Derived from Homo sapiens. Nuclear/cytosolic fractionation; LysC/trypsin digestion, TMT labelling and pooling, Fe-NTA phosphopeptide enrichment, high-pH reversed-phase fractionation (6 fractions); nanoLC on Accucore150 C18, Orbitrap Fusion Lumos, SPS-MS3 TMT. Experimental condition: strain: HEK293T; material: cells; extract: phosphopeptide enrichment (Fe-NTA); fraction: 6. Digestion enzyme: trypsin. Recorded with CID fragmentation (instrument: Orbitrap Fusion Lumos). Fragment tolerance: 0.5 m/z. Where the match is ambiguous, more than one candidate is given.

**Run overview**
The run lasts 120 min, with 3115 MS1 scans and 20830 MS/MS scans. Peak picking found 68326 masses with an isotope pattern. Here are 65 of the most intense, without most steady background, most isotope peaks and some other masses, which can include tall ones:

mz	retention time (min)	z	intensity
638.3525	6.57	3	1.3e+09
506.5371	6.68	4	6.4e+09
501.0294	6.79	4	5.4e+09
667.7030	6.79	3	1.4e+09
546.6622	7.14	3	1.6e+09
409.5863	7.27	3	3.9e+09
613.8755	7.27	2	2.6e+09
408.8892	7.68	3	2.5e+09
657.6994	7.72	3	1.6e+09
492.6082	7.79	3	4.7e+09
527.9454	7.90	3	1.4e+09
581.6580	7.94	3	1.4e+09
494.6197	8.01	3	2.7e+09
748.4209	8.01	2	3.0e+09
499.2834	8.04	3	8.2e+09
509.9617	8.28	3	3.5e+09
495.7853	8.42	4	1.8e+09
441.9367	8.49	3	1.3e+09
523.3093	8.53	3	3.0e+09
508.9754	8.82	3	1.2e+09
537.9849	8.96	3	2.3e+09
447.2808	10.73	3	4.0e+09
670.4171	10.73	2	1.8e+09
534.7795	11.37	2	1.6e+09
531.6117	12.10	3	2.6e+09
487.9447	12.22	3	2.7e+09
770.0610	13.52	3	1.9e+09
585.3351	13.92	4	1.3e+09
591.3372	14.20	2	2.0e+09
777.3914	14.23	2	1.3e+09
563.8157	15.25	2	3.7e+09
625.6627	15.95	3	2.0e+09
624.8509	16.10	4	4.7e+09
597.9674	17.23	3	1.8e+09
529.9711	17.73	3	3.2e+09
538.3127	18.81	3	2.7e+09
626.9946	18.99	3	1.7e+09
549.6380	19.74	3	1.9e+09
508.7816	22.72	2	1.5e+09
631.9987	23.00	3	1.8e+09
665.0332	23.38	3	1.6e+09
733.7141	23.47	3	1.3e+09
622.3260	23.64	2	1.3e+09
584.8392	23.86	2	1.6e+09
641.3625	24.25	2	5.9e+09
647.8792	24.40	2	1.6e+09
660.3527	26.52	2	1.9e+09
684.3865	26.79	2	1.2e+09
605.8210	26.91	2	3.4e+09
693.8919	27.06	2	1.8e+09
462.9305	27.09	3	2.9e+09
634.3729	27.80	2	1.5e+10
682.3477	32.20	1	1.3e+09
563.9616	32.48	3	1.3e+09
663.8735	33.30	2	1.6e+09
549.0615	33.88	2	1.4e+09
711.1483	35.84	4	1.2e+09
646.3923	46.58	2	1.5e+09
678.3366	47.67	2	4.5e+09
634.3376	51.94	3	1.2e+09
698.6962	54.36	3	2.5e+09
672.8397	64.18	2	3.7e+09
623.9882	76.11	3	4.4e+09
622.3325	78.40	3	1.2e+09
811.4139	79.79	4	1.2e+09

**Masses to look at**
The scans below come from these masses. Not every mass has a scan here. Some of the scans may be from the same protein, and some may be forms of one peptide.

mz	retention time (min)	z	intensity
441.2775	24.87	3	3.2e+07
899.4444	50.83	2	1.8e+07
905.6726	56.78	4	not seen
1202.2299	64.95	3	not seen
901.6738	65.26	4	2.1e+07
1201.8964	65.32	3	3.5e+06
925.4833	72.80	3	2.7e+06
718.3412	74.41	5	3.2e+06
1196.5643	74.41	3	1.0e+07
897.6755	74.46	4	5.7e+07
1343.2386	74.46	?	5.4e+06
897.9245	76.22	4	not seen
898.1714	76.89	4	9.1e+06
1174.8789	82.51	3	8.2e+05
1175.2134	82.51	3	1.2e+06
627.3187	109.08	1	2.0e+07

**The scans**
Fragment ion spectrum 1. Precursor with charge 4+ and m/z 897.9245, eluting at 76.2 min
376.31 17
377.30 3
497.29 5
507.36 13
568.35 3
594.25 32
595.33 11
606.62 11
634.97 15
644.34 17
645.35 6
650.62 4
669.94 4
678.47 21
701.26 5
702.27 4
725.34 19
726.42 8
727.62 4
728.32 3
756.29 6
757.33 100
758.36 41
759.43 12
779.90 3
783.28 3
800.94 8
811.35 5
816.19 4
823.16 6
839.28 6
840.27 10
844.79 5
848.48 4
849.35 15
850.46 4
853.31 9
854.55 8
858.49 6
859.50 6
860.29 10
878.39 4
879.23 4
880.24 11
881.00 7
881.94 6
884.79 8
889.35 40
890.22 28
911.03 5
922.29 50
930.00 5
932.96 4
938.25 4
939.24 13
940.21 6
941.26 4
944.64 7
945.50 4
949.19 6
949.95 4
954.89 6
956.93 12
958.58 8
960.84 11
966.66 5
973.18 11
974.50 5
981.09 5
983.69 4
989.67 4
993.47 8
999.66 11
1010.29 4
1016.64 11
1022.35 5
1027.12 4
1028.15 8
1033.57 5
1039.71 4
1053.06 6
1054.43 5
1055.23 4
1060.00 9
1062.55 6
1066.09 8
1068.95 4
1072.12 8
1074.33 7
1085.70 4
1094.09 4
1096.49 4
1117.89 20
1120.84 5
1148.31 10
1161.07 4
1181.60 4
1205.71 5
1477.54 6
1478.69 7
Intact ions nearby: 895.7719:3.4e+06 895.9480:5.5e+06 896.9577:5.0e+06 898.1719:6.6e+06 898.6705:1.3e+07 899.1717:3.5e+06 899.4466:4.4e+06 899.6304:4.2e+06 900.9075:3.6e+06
Proposed sequence: [TMT6plex]-DSLVLPPTQSSSDSS[Phospho]PPEVSGPSSSQMSMK[TMT6plex] selected as M+1
ID confidence: 0.30
Could also be: [TMT6plex]-DSLVLPPTQSSSDS[Phospho]SPPEVSGPSSSQMSMK[TMT6plex] selected as M+1 (0.15); [TMT6plex]-DSLVLPPTQ[Deamidated]SSSDSS[Phospho]PPEVSGPSSSQMSMK[TMT6plex] (0.10); [TMT6plex]-DSLVLPPTQSSS[Phospho]DSSPPEVSGPSSSQMSMK[TMT6plex] selected as M+1 (0.10)
Interpreted peaks (top candidate): 376.31 [y1], 507.36 [y2], 594.25 [y3], 725.34 [y4], 853.31 [y5], 606.62 [y9(2+)], 634.97 [y10(2+)], 678.47 [y11(2+)], 889.35 [y15(2+)], 973.18 [y16(2+)], 1016.64 [y17(2+)], 1117.89 [y19(2+)], 644.34 [b4], 757.33 [b5], 1096.49 [y8-18], 377.30 [y1 isotope], 595.33 [y3 isotope], 645.35 [b4 isotope], 726.42 [y4 isotope], 758.36 [b5 isotope]

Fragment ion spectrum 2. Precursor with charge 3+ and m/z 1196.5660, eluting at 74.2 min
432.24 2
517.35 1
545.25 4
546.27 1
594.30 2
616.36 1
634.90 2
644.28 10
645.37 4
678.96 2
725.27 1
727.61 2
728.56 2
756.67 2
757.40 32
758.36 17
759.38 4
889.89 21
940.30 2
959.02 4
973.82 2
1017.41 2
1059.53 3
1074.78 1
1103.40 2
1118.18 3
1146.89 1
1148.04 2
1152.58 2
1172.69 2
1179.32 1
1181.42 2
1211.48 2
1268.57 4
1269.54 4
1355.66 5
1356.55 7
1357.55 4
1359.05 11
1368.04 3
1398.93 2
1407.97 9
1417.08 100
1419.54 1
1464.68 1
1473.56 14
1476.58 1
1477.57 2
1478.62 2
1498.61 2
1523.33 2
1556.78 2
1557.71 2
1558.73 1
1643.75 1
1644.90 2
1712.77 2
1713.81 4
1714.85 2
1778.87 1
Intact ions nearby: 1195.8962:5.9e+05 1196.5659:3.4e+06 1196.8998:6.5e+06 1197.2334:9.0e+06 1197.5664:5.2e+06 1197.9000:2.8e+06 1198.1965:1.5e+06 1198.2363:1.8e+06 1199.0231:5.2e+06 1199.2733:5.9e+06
Proposed sequence: [TMT6plex]-DSLVLPPTQSSSDSS[Phospho]PPEVSGPSSSQMSMK[TMT6plex]
ID confidence: 0.85
Could also be: [TMT6plex]-DSLVLPPTQSSSDS[Phospho]SPPEVSGPSSSQMSMK[TMT6plex] (0.05)
The doubt is over which residue is modified.
Interpreted peaks (top candidate): 594.30 [y3], 634.90 [y10(2+)], 1355.66 [y11], 889.89 [y15(2+)], 545.25 [b3], 644.28 [b4], 757.40 [b5], 1556.78 [b13], 1643.75 [b14], 1407.97 [y25-17(2+)], 1473.56 [y27-98(2+)], 1712.77 [b15-98], 1557.71 [b29-98(2+)], 546.27 [b3 isotope], 645.37 [b4 isotope], 758.36 [b5 isotope], 1644.90 [b14 isotope]

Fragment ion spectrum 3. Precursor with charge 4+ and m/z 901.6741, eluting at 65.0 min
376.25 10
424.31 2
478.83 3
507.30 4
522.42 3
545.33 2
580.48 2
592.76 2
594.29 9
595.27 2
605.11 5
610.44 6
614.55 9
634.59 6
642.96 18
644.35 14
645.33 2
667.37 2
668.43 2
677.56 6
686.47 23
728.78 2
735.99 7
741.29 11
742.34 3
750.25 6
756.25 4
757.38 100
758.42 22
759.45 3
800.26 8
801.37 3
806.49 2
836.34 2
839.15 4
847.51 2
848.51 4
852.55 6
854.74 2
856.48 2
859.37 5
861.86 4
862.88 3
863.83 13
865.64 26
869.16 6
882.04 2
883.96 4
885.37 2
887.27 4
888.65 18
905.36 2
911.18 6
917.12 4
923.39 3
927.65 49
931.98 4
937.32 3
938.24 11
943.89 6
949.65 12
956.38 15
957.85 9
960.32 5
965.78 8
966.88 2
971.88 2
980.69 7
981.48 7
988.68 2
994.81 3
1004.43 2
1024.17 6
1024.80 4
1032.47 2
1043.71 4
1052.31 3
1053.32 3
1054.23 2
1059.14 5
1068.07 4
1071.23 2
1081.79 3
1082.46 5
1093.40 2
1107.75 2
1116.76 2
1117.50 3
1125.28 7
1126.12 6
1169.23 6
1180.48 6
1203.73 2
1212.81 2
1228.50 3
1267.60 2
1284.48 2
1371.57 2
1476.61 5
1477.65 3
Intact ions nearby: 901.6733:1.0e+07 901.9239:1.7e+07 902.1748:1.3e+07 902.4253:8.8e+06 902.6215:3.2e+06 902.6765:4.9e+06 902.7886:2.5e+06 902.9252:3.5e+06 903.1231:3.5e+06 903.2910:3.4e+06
Against scan 2, this peptide measures about 15.99 Da heavier. Shared peaks include scan 2's b3, b4, b5 and y3. Shifted by that mass, divided by the ion's charge: scan 2's y10(2+) to 642.96, y11 to 1371.57.
Proposed sequence: [TMT6plex]-DSLVLPPTQSSSDSS[Phospho]PPEVSGPSSSQM[Oxidation]SMK[TMT6plex]
ID confidence: 0.85
Could also be: [TMT6plex]-DSLVLPPTQSSSDS[Phospho]SPPEVSGPSSSQM[Oxidation]SMK[TMT6plex] (0.05)
The doubt is over which residue is modified.
Interpreted peaks (top candidate): 376.25 [y1], 507.30 [y2], 594.29 [y3], 741.29 [y4], 956.38 [y6], 614.55 [y9(2+)], 1284.48 [y10], 642.96 [y10(2+)], 1371.57 [y11], 686.47 [y11(2+)], 545.33 [b3], 644.35 [b4], 757.38 [b5], 888.65 [y15-18(2+)], 595.27 [y3 isotope], 645.33 [b4 isotope], 742.34 [y4 isotope], 758.42 [b5 isotope]

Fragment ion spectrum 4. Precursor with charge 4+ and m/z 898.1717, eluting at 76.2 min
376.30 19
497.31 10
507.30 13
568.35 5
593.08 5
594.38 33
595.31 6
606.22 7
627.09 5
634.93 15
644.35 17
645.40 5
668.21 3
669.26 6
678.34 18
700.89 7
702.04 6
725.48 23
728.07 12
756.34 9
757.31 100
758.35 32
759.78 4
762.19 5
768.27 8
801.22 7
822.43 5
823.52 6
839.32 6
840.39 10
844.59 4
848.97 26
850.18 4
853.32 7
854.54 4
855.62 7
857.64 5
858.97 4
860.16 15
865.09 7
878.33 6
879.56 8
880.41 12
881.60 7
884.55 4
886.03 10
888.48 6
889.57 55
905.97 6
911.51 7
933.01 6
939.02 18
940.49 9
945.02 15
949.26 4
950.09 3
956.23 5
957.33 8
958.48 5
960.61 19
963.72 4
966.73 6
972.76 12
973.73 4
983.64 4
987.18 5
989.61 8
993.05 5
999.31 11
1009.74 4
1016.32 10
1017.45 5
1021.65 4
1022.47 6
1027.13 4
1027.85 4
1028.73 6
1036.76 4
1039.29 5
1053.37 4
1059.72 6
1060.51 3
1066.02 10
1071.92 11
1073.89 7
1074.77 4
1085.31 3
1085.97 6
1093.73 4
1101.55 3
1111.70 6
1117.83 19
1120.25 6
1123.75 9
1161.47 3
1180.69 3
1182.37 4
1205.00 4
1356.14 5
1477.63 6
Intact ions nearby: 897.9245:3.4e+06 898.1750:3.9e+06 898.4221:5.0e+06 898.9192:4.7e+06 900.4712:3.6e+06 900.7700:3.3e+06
Proposed sequence: [TMT6plex]-DSLVLPPTQSSSDSS[Phospho]PPEVSGPSSSQMSMK[TMT6plex] selected as M+2
ID confidence: 0.60
Could also be: [TMT6plex]-DSLVLPPTQS[Phospho]SSDSSPPEVSGPSSSQMSMK[TMT6plex] selected as M+2 (0.10); [TMT6plex]-DSLVLPPTQSSSDS[Phospho]SPPEVSGPSSSQMSMK[TMT6plex] selected as M+2 (0.05); [TMT6plex]-DSLVLPPTQSS[Phospho]SDSSPPEVSGPSSSQMSMK[TMT6plex] selected as M+2 (0.05)
The doubt is over which residue is modified.
Interpreted peaks (top candidate): 376.30 [y1], 507.30 [y2], 594.38 [y3], 725.48 [y4], 940.49 [y6], 634.93 [y10(2+)], 728.07 [y12(2+)], 889.57 [y15(2+)], 972.76 [y16(2+)], 1016.32 [y17(2+)], 1117.83 [y19(2+)], 644.35 [b4], 757.31 [b5], 1180.69 [b9], 880.41 [y15-18(2+)], 1111.70 [b20-98(2+)], 678.34 [y11(2+) or b11(2+)], 595.31 [y3 isotope], 645.40 [b4 isotope], 758.35 [b5 isotope]

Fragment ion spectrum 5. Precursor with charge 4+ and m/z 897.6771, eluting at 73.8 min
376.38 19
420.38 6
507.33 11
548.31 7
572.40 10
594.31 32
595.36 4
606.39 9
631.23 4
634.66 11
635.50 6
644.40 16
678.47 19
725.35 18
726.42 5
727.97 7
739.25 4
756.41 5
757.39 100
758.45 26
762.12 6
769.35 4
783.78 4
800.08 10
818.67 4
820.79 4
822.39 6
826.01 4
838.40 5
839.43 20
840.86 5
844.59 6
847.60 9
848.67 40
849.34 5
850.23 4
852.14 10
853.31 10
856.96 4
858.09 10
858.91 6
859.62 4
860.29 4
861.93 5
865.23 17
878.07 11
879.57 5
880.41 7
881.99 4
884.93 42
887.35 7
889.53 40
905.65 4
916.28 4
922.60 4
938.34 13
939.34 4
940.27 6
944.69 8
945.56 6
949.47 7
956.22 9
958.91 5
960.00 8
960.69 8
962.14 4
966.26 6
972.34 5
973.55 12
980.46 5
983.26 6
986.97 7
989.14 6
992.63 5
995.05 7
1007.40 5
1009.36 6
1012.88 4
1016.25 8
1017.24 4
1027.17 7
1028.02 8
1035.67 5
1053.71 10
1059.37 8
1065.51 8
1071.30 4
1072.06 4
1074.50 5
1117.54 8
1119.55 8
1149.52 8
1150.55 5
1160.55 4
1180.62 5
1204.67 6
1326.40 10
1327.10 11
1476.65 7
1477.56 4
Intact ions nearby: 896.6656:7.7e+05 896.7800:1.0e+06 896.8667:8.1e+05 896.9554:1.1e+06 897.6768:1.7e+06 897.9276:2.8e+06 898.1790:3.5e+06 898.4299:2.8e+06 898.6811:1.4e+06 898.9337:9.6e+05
The same neutral mass as scan 2, in a different charge state and at about the same time. Recurring here: scan 2's b4, b5, y3 and y15(2+).
Proposed sequence: [TMT6plex]-DSLVLPPTQSSSDSS[Phospho]PPEVSGPSSSQMSMK[TMT6plex]
ID confidence: 0.50
Could also be: [TMT6plex]-DSLVLPPTQS[Phospho]SSDSSPPEVSGPSSSQMSMK[TMT6plex] (0.20); [TMT6plex]-DSLVLPPTQSSS[Phospho]DSSPPEVSGPSSSQMSMK[TMT6plex] (0.10); [TMT6plex]-DSLVLPPTQSS[Phospho]SDSSPPEVSGPSSSQMSMK[TMT6plex] (0.10)
The doubt is over which residue is modified.
Interpreted peaks (top candidate): 376.38 [y1], 507.33 [y2], 594.31 [y3], 725.35 [y4], 853.31 [y5], 606.39 [y9(2+)], 678.47 [y11(2+)], 889.53 [y15(2+)], 1204.67 [y21(2+)], 644.40 [b4], 757.39 [b5], 1180.62 [b9], 1160.55 [b20(2+)], 856.96 [b15-98(2+)], 595.36 [y3 isotope], 726.42 [y4 isotope], 758.45 [b5 isotope]

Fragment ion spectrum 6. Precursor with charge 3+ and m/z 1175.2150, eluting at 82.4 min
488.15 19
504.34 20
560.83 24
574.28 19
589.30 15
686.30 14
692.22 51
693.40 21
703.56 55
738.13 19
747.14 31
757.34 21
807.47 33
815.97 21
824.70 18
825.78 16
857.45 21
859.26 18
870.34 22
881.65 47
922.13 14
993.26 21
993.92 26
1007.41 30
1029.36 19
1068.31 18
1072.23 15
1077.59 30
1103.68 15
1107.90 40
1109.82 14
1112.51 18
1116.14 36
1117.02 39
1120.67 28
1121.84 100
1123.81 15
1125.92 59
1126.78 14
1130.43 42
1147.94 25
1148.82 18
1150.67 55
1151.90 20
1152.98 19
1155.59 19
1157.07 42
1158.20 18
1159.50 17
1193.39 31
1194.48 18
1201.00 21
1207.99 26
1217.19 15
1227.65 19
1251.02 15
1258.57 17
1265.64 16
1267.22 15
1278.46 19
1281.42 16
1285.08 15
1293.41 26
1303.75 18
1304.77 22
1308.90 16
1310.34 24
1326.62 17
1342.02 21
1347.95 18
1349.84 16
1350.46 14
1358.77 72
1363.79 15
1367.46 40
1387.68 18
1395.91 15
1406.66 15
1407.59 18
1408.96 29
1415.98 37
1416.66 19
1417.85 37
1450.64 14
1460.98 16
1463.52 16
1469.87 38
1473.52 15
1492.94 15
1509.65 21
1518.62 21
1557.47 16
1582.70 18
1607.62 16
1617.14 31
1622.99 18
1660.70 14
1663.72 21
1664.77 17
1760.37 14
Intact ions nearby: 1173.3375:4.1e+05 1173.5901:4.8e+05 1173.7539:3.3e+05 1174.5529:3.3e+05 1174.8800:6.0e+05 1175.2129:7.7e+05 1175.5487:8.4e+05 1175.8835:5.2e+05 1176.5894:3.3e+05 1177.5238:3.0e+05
Proposed sequence: [TMT6plex]-SQLQALHIGLDSSS[Phospho]IGSGPGDAEADDGFPESR selected as M+1
ID confidence: 0.45
Could also be: [TMT6plex]-SQLQALHIGLDSS[Phospho]SIGSGPGDAEADDGFPESR selected as M+1 (0.25); [TMT6plex]-SQLQALHIGLDS[Phospho]SSIGSGPGDAEADDGFPESR selected as M+1 (0.15); [TMT6plex]-SQLQALHIGLDSSSIGS[Phospho]GPGDAEADDGFPESR selected as M+1 (0.10)
The doubt is over which residue is modified.
Interpreted peaks (top candidate): 488.15 [y4], 692.22 [y6], 807.47 [y7], 993.26 [y9], 1193.39 [y11], 1663.72 [y17], 1117.02 [y22(2+)], 1258.57 [y25(2+)], 686.30 [b4], 757.34 [b5], 870.34 [b6], 1007.41 [b7], 504.34 [b7(2+)], 1120.67 [b8], 560.83 [b8(2+)], 589.30 [b9(2+)], 703.56 [b11(2+)], 1492.94 [b12], 747.14 [b12(2+)], 1107.90 [b20(2+)], 1201.00 [b22(2+)], 1265.64 [b23(2+)], 1358.77 [b25(2+)], 1415.98 [b26(2+)], 1103.68 [b8-17], 1387.68 [b11-18], 881.65 [b15-98(2+)], 1367.46 [b26-98(2+)], 1395.91 [b27-98(2+)], 693.40 [y6 isotope], 1194.48 [y11 isotope], 1664.77 [y17 isotope]

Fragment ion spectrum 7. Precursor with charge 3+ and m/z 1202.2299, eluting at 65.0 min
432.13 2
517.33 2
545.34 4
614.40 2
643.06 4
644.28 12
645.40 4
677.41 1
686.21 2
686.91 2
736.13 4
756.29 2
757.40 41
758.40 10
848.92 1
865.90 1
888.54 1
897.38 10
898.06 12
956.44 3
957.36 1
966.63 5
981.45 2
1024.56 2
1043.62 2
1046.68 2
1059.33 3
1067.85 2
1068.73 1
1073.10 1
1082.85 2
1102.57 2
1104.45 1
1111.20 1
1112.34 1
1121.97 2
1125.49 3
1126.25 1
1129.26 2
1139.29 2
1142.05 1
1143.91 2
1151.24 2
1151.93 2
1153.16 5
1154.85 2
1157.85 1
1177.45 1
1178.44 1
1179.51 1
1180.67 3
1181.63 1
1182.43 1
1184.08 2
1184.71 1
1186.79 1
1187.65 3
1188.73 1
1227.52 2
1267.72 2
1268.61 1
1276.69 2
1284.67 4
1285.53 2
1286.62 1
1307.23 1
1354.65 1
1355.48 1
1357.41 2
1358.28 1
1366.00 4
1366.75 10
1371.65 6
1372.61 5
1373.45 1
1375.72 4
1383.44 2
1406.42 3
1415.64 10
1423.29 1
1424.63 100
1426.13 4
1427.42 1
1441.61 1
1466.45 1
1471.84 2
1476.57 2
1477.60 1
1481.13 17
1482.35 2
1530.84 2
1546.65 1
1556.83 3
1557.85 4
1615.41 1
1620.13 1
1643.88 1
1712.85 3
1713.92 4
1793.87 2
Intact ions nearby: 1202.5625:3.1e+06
Proposed sequence: [TMT6plex]-DSLVLPPTQSSSDSS[Phospho]PPEVSGPSSSQM[Oxidation]SMK[TMT6plex] selected as M+1
ID confidence: 0.50
Could also be: [TMT6plex]-DSLVLPPTQSSSDSS[Phospho]PPEVSGPSSSQMSM[Oxidation]K[TMT6plex] selected as M+1 (0.40)
The doubt is over which residue is modified.
Interpreted peaks (top candidate): 956.44 [y6], 614.40 [y9(2+)], 1284.67 [y10], 643.06 [y10(2+)], 1371.65 [y11], 1125.49 [y19(2+)], 545.34 [b3], 644.28 [b4], 757.40 [b5], 1180.67 [b9], 1556.83 [b13], 1366.75 [y24-18(2+)], 1712.85 [b15-98], 897.38 [y15(2+) or b15-18(2+)], 1481.13 [y26(2+) or y27-98(2+)], 645.40 [b4 isotope], 758.40 [b5 isotope], 957.36 [y6 isotope], 1181.63 [b9 isotope], 1285.53 [y10 isotope], 1372.61 [y11 isotope], 1713.92 [b15-98 isotope]

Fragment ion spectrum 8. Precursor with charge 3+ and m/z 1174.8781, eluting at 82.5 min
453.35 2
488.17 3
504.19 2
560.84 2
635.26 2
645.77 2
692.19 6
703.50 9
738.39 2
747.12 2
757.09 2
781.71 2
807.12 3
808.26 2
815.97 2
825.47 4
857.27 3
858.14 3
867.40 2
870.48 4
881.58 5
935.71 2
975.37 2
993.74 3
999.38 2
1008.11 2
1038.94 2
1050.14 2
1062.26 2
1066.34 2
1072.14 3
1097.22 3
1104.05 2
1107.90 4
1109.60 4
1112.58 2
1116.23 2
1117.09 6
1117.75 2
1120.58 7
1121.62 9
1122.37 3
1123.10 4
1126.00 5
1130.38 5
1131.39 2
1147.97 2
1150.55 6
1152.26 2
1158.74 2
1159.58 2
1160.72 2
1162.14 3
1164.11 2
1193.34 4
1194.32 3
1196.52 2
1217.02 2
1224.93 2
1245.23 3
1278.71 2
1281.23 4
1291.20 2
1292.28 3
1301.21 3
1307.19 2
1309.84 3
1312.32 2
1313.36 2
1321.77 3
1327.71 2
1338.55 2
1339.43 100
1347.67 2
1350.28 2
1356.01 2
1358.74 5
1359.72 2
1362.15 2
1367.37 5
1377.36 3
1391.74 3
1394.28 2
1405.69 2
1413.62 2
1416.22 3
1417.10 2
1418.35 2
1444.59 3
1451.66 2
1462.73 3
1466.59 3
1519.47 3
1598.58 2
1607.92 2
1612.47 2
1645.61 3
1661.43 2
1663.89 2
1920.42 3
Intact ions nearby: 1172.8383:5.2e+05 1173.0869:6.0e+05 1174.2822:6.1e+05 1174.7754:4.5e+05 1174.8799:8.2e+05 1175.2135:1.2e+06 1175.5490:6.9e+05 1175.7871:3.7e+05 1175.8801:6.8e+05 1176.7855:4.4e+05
Proposed sequence: [TMT6plex]-SQLQALHIGLDSS[Phospho]SIGSGPGDAEADDGFPESR
ID confidence: 0.35
Could also be: [TMT6plex]-SQLQALHIGLDS[Phospho]SSIGSGPGDAEADDGFPESR (0.30); [TMT6plex]-SQLQALHIGLDSSS[Phospho]IGSGPGDAEADDGFPESR (0.25); [TMT6plex]-SQLQALHIGLDSSSIGS[Phospho]GPGDAEADDGFPESR (0.10)
The doubt is over which residue is modified.
Interpreted peaks (top candidate): 488.17 [y4], 635.26 [y5], 692.19 [y6], 1519.47 [y15], 870.48 [b6], 1120.58 [b8], 560.84 [b8(2+)], 703.50 [b11(2+)], 1301.21 [b24(2+)], 1358.74 [b25(2+)], 1416.22 [b26(2+)], 1645.61 [y17-18], 881.58 [b15-98(2+)], 1309.84 [b25-98(2+)], 1367.37 [b26-98(2+)]

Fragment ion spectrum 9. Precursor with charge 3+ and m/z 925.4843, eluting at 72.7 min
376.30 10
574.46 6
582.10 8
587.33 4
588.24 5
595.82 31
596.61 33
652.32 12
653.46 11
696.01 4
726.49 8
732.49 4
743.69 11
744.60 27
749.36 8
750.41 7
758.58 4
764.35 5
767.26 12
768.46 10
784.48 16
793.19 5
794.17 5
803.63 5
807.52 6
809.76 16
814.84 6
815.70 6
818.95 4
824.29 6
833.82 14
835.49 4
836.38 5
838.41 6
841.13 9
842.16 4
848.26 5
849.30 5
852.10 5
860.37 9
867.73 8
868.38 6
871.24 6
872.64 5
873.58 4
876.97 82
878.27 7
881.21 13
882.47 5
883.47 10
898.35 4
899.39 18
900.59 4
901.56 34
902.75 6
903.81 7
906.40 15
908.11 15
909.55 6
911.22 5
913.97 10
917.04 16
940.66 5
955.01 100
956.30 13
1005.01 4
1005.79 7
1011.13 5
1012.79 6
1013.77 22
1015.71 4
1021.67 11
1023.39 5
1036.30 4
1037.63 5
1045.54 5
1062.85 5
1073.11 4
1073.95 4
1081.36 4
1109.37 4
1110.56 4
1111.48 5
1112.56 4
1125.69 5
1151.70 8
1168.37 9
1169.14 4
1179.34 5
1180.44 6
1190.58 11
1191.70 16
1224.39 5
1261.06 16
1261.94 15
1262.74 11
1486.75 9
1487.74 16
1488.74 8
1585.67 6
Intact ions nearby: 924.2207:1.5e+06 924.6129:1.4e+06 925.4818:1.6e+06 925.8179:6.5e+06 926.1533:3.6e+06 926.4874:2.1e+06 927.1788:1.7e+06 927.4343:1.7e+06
Proposed sequence: [TMT6plex]-LSSASTGK[TMT6plex]PPLS[Phospho]VEDDFEK[TMT6plex]
ID confidence: 0.98
Interpreted peaks: 376.30 [y1], 652.32 [y3], 767.26 [y4], 1110.56 [y7], 1487.74 [y10], 744.60 [y10(2+)], 588.24 [b4], 1190.58 [b8], 595.82 [b8(2+)], 1486.75 [y11-98], 833.82 [b13-98(2+)], 898.35 [b14-98(2+)], 749.36 [b11(2+) or y4-18], 1488.74 [y10 isotope]

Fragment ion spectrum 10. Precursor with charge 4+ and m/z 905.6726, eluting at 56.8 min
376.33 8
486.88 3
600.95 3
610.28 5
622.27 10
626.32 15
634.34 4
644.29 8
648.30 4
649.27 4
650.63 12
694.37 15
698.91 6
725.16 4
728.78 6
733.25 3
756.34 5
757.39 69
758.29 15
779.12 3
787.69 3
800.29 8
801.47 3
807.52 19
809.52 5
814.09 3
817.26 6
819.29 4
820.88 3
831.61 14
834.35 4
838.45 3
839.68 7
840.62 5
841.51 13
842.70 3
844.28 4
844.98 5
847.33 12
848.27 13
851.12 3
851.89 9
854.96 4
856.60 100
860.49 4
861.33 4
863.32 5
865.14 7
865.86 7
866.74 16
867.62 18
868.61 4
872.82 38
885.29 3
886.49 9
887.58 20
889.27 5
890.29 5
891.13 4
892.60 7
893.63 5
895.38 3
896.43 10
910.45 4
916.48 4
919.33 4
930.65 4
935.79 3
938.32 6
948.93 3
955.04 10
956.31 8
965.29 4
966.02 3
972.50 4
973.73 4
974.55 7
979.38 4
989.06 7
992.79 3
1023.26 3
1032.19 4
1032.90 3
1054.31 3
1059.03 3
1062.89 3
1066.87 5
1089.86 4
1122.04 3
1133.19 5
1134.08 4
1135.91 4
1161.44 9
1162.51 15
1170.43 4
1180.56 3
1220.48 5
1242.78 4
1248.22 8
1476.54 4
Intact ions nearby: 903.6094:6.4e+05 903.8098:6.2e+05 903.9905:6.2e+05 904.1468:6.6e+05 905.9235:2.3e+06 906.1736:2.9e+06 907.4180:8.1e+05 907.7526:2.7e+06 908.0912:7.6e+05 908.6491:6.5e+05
Compared with scan 3, this peptide measures about 15.99 Da heavier. Shared peaks include scan 3's b4 and y1. Moved by the same mass, divided by the ion's charge: scan 3's y3 to 610.28, y6 to 972.50, y9(2+) to 622.27, y10(2+) to 650.63, y11(2+) to 694.37.
Proposed sequence: [TMT6plex]-DSLVLPPTQSSSDSS[Phospho]PPEVSGPSSSQM[Oxidation]SM[Oxidation]K[TMT6plex]
ID confidence: 0.55
Could also be: [TMT6plex]-DSLVLPPTQSSSDS[Phospho]SPPEVSGPSSSQM[Oxidation]SM[Oxidation]K[TMT6plex] (0.20); [TMT6plex]-DSLVLPPTQSS[Phospho]SDSSPPEVSGPSSSQM[Oxidation]SM[Oxidation]K[TMT6plex] (0.05); [TMT6plex]-DSLVLPPTQSSS[Phospho]DSSPPEVSGPSSSQM[Oxidation]SM[Oxidation]K[TMT6plex] (0.05)
The doubt is over which residue is modified.
Interpreted peaks (top candidate): 376.33 [y1], 610.28 [y3], 885.29 [y5], 972.50 [y6], 622.27 [y9(2+)], 650.63 [y10(2+)], 694.37 [y11(2+)], 989.06 [y16(2+)], 1220.48 [y21(2+)], 644.29 [b4], 896.43 [y15-18(2+)], 626.32 [b4-18], 1162.51 [b9-18], 757.39 [y4 or b5], 856.60 [b15-98(2+) or y14(2+)]

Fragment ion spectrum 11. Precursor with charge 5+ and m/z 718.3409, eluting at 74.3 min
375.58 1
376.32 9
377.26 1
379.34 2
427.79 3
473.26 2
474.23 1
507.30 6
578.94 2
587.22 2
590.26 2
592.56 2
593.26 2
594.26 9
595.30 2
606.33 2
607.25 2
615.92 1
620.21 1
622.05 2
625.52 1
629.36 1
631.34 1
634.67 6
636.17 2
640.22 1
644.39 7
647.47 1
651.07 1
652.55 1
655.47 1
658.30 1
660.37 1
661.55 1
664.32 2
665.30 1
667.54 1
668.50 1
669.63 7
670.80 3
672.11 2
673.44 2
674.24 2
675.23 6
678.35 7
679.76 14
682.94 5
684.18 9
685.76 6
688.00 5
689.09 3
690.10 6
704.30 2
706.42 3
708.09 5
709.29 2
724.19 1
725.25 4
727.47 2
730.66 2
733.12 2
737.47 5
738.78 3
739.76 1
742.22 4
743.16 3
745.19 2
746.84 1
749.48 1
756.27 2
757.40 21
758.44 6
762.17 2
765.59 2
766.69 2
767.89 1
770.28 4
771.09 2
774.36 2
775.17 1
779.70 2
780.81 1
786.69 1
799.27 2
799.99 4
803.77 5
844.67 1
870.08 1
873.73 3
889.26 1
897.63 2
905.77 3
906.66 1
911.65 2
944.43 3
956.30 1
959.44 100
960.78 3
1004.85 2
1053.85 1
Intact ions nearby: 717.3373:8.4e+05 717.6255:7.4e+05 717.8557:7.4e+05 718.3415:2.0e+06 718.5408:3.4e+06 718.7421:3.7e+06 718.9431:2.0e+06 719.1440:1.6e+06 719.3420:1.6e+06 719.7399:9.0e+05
Proposed sequence: [TMT6plex]-DSLVLPPTQSSSDSS[Phospho]PPEVSGPSSSQMSMK[TMT6plex]
ID confidence: 0.35
Could also be: [TMT6plex]-DSLVLPPTQS[Phospho]SSDSSPPEVSGPSSSQMSMK[TMT6plex] (0.10); [TMT6plex]-DSLVLPPT[Phospho]QSSSDSSPPEVSGPSSSQMSMK[TMT6plex] (0.10); [TMT6plex]-DSLVLPPTQSSSDS[Phospho]SPPEVSGPSSSQMSMK[TMT6plex] (0.10)
The doubt is over which residue is modified.
Interpreted peaks (top candidate): 376.32 [y1], 507.30 [y2], 594.26 [y3], 725.25 [y4], 644.39 [b4], 757.40 [b5], 377.26 [y1 isotope], 595.30 [y3 isotope], 758.44 [b5 isotope]

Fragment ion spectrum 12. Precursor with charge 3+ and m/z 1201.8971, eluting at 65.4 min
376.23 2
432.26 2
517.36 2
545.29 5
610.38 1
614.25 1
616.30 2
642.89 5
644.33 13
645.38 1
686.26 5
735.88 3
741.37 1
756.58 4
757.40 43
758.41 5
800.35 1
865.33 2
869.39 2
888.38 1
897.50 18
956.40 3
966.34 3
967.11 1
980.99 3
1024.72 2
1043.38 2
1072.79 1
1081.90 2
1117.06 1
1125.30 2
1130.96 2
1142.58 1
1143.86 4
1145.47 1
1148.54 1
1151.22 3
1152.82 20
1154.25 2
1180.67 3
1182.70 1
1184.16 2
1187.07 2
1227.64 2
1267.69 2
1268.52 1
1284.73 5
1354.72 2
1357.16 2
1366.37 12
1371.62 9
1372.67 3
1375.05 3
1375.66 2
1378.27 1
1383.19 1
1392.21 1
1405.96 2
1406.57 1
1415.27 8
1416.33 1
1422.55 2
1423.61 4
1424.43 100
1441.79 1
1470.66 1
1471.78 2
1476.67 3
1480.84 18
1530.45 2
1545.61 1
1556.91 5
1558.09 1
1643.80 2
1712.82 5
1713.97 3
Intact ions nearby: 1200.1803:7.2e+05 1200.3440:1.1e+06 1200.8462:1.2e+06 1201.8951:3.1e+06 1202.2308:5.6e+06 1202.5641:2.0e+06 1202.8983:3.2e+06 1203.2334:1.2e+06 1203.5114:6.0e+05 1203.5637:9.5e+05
Same neutral mass as scan 3, at another charge and at about the same time. A modification may sit on another residue here, which would move the fragments between the two sites. Shared peaks include that scan's b3, b4, b5, y6, y10, y10(2+), y11 and y11(2+).
Proposed sequence: [TMT6plex]-DSLVLPPTQSSSDSS[Phospho]PPEVSGPSSSQMSM[Oxidation]K[TMT6plex]
ID confidence: 0.80
Could also be: [TMT6plex]-DSLVLPPTQSSSDSS[Phospho]PPEVSGPSSSQM[Oxidation]SMK[TMT6plex] (0.15)
The doubt is over which residue is modified.
Interpreted peaks (top candidate): 869.39 [y5], 956.40 [y6], 1043.38 [y7], 1284.73 [y10], 642.89 [y10(2+)], 1371.62 [y11], 686.26 [y11(2+)], 735.88 [y12(2+)], 897.50 [y15(2+)], 980.99 [y16(2+)], 1081.90 [y18(2+)], 1424.43 [y25(2+)], 1480.84 [y26(2+)], 1530.45 [y27(2+)], 545.29 [b3], 644.33 [b4], 757.40 [b5], 1180.67 [b9], 1354.72 [b11], 1556.91 [b13], 1366.37 [y24-18(2+)], 1375.05 [y25-98(2+)], 1415.27 [y25-18(2+)], 1712.82 [b15-98], 645.38 [b4 isotope], 758.41 [b5 isotope], 1372.67 [y11 isotope], 1558.09 [b13 isotope], 1713.97 [b15-98 isotope]

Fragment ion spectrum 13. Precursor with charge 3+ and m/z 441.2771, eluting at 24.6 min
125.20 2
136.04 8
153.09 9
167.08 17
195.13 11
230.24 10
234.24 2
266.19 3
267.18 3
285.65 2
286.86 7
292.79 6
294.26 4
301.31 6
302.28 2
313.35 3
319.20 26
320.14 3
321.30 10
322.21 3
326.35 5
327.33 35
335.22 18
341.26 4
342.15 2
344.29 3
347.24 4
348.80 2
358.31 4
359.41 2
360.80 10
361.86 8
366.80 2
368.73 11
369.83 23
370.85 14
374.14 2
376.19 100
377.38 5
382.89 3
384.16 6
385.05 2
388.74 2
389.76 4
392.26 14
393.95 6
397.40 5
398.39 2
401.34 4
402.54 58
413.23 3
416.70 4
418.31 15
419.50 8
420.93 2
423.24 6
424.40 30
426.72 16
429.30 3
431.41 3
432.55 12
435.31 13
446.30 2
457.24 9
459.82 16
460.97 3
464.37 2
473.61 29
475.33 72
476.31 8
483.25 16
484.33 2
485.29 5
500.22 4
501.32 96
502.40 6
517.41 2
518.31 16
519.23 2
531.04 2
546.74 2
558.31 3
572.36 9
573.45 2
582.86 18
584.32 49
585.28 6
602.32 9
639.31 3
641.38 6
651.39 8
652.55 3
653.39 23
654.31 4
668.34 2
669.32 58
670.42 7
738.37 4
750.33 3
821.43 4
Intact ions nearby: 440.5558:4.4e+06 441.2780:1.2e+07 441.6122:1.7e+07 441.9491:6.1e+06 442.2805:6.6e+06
Proposed sequence: none found

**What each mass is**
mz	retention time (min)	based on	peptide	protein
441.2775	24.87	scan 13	not assigned	-
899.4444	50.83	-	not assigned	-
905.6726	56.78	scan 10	[TMT6plex]-DSLVLPPTQSSSDSS[Phospho]PPEVSGPSSSQM[Oxidation]SM[Oxidation]K[TMT6plex] (site uncertain)	ZC3H11A (or a close relative)
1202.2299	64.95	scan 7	[TMT6plex]-DSLVLPPTQSSSDSS[Phospho]PPEVSGPSSSQM[Oxidation]SMK[TMT6plex] selected as M+1 (site uncertain)	ZC3H11A (or a close relative)
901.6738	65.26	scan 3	[TMT6plex]-DSLVLPPTQSSSDSS[Phospho]PPEVSGPSSSQM[Oxidation]SMK[TMT6plex] (site uncertain)	ZC3H11A (or a close relative)
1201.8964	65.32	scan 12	[TMT6plex]-DSLVLPPTQSSSDSS[Phospho]PPEVSGPSSSQMSM[Oxidation]K[TMT6plex] (site uncertain)	ZC3H11A (or a close relative)
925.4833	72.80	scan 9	[TMT6plex]-LSSASTGK[TMT6plex]PPLS[Phospho]VEDDFEK[TMT6plex]	ZC3H11A (or a close relative)
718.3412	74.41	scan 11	[TMT6plex]-DSLVLPPTQSSSDSS[Phospho]PPEVSGPSSSQMSMK[TMT6plex] (only a guess)	ZC3H11A (or a close relative), if the peptide is right
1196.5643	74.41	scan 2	[TMT6plex]-DSLVLPPTQSSSDSS[Phospho]PPEVSGPSSSQMSMK[TMT6plex] (site uncertain)	ZC3H11A (or a close relative)
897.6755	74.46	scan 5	[TMT6plex]-DSLVLPPTQSSSDSS[Phospho]PPEVSGPSSSQMSMK[TMT6plex] (site uncertain)	ZC3H11A (or a close relative)
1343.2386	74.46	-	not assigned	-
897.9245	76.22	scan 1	[TMT6plex]-DSLVLPPTQSSSDSS[Phospho]PPEVSGPSSSQMSMK[TMT6plex] selected as M+1 (only a guess)	ZC3H11A (or a close relative), if the peptide is right
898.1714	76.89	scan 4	[TMT6plex]-DSLVLPPTQSSSDSS[Phospho]PPEVSGPSSSQMSMK[TMT6plex] selected as M+2 (site uncertain)	ZC3H11A (or a close relative)
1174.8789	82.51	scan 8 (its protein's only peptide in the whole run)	[TMT6plex]-SQLQALHIGLDSS[Phospho]SIGSGPGDAEADDGFPESR (site uncertain)	ROCK2 (rests on one peptide)
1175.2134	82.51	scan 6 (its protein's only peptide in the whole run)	[TMT6plex]-SQLQALHIGLDSSS[Phospho]IGSGPGDAEADDGFPESR selected as M+1 (site uncertain)	ROCK2 (rests on one peptide)
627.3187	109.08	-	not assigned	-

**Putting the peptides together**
- Scans 2, 3, 4, 5, 7, 9, 10 and 12: 2 peptides of Zinc finger CCCH domain-containing protein 11A (ZC3H11A, O75152). These scans cover residues 724-753 and 757-775 of its 810 residues. Each could also come from a close relative. Scans 1 and 11 may belong here too.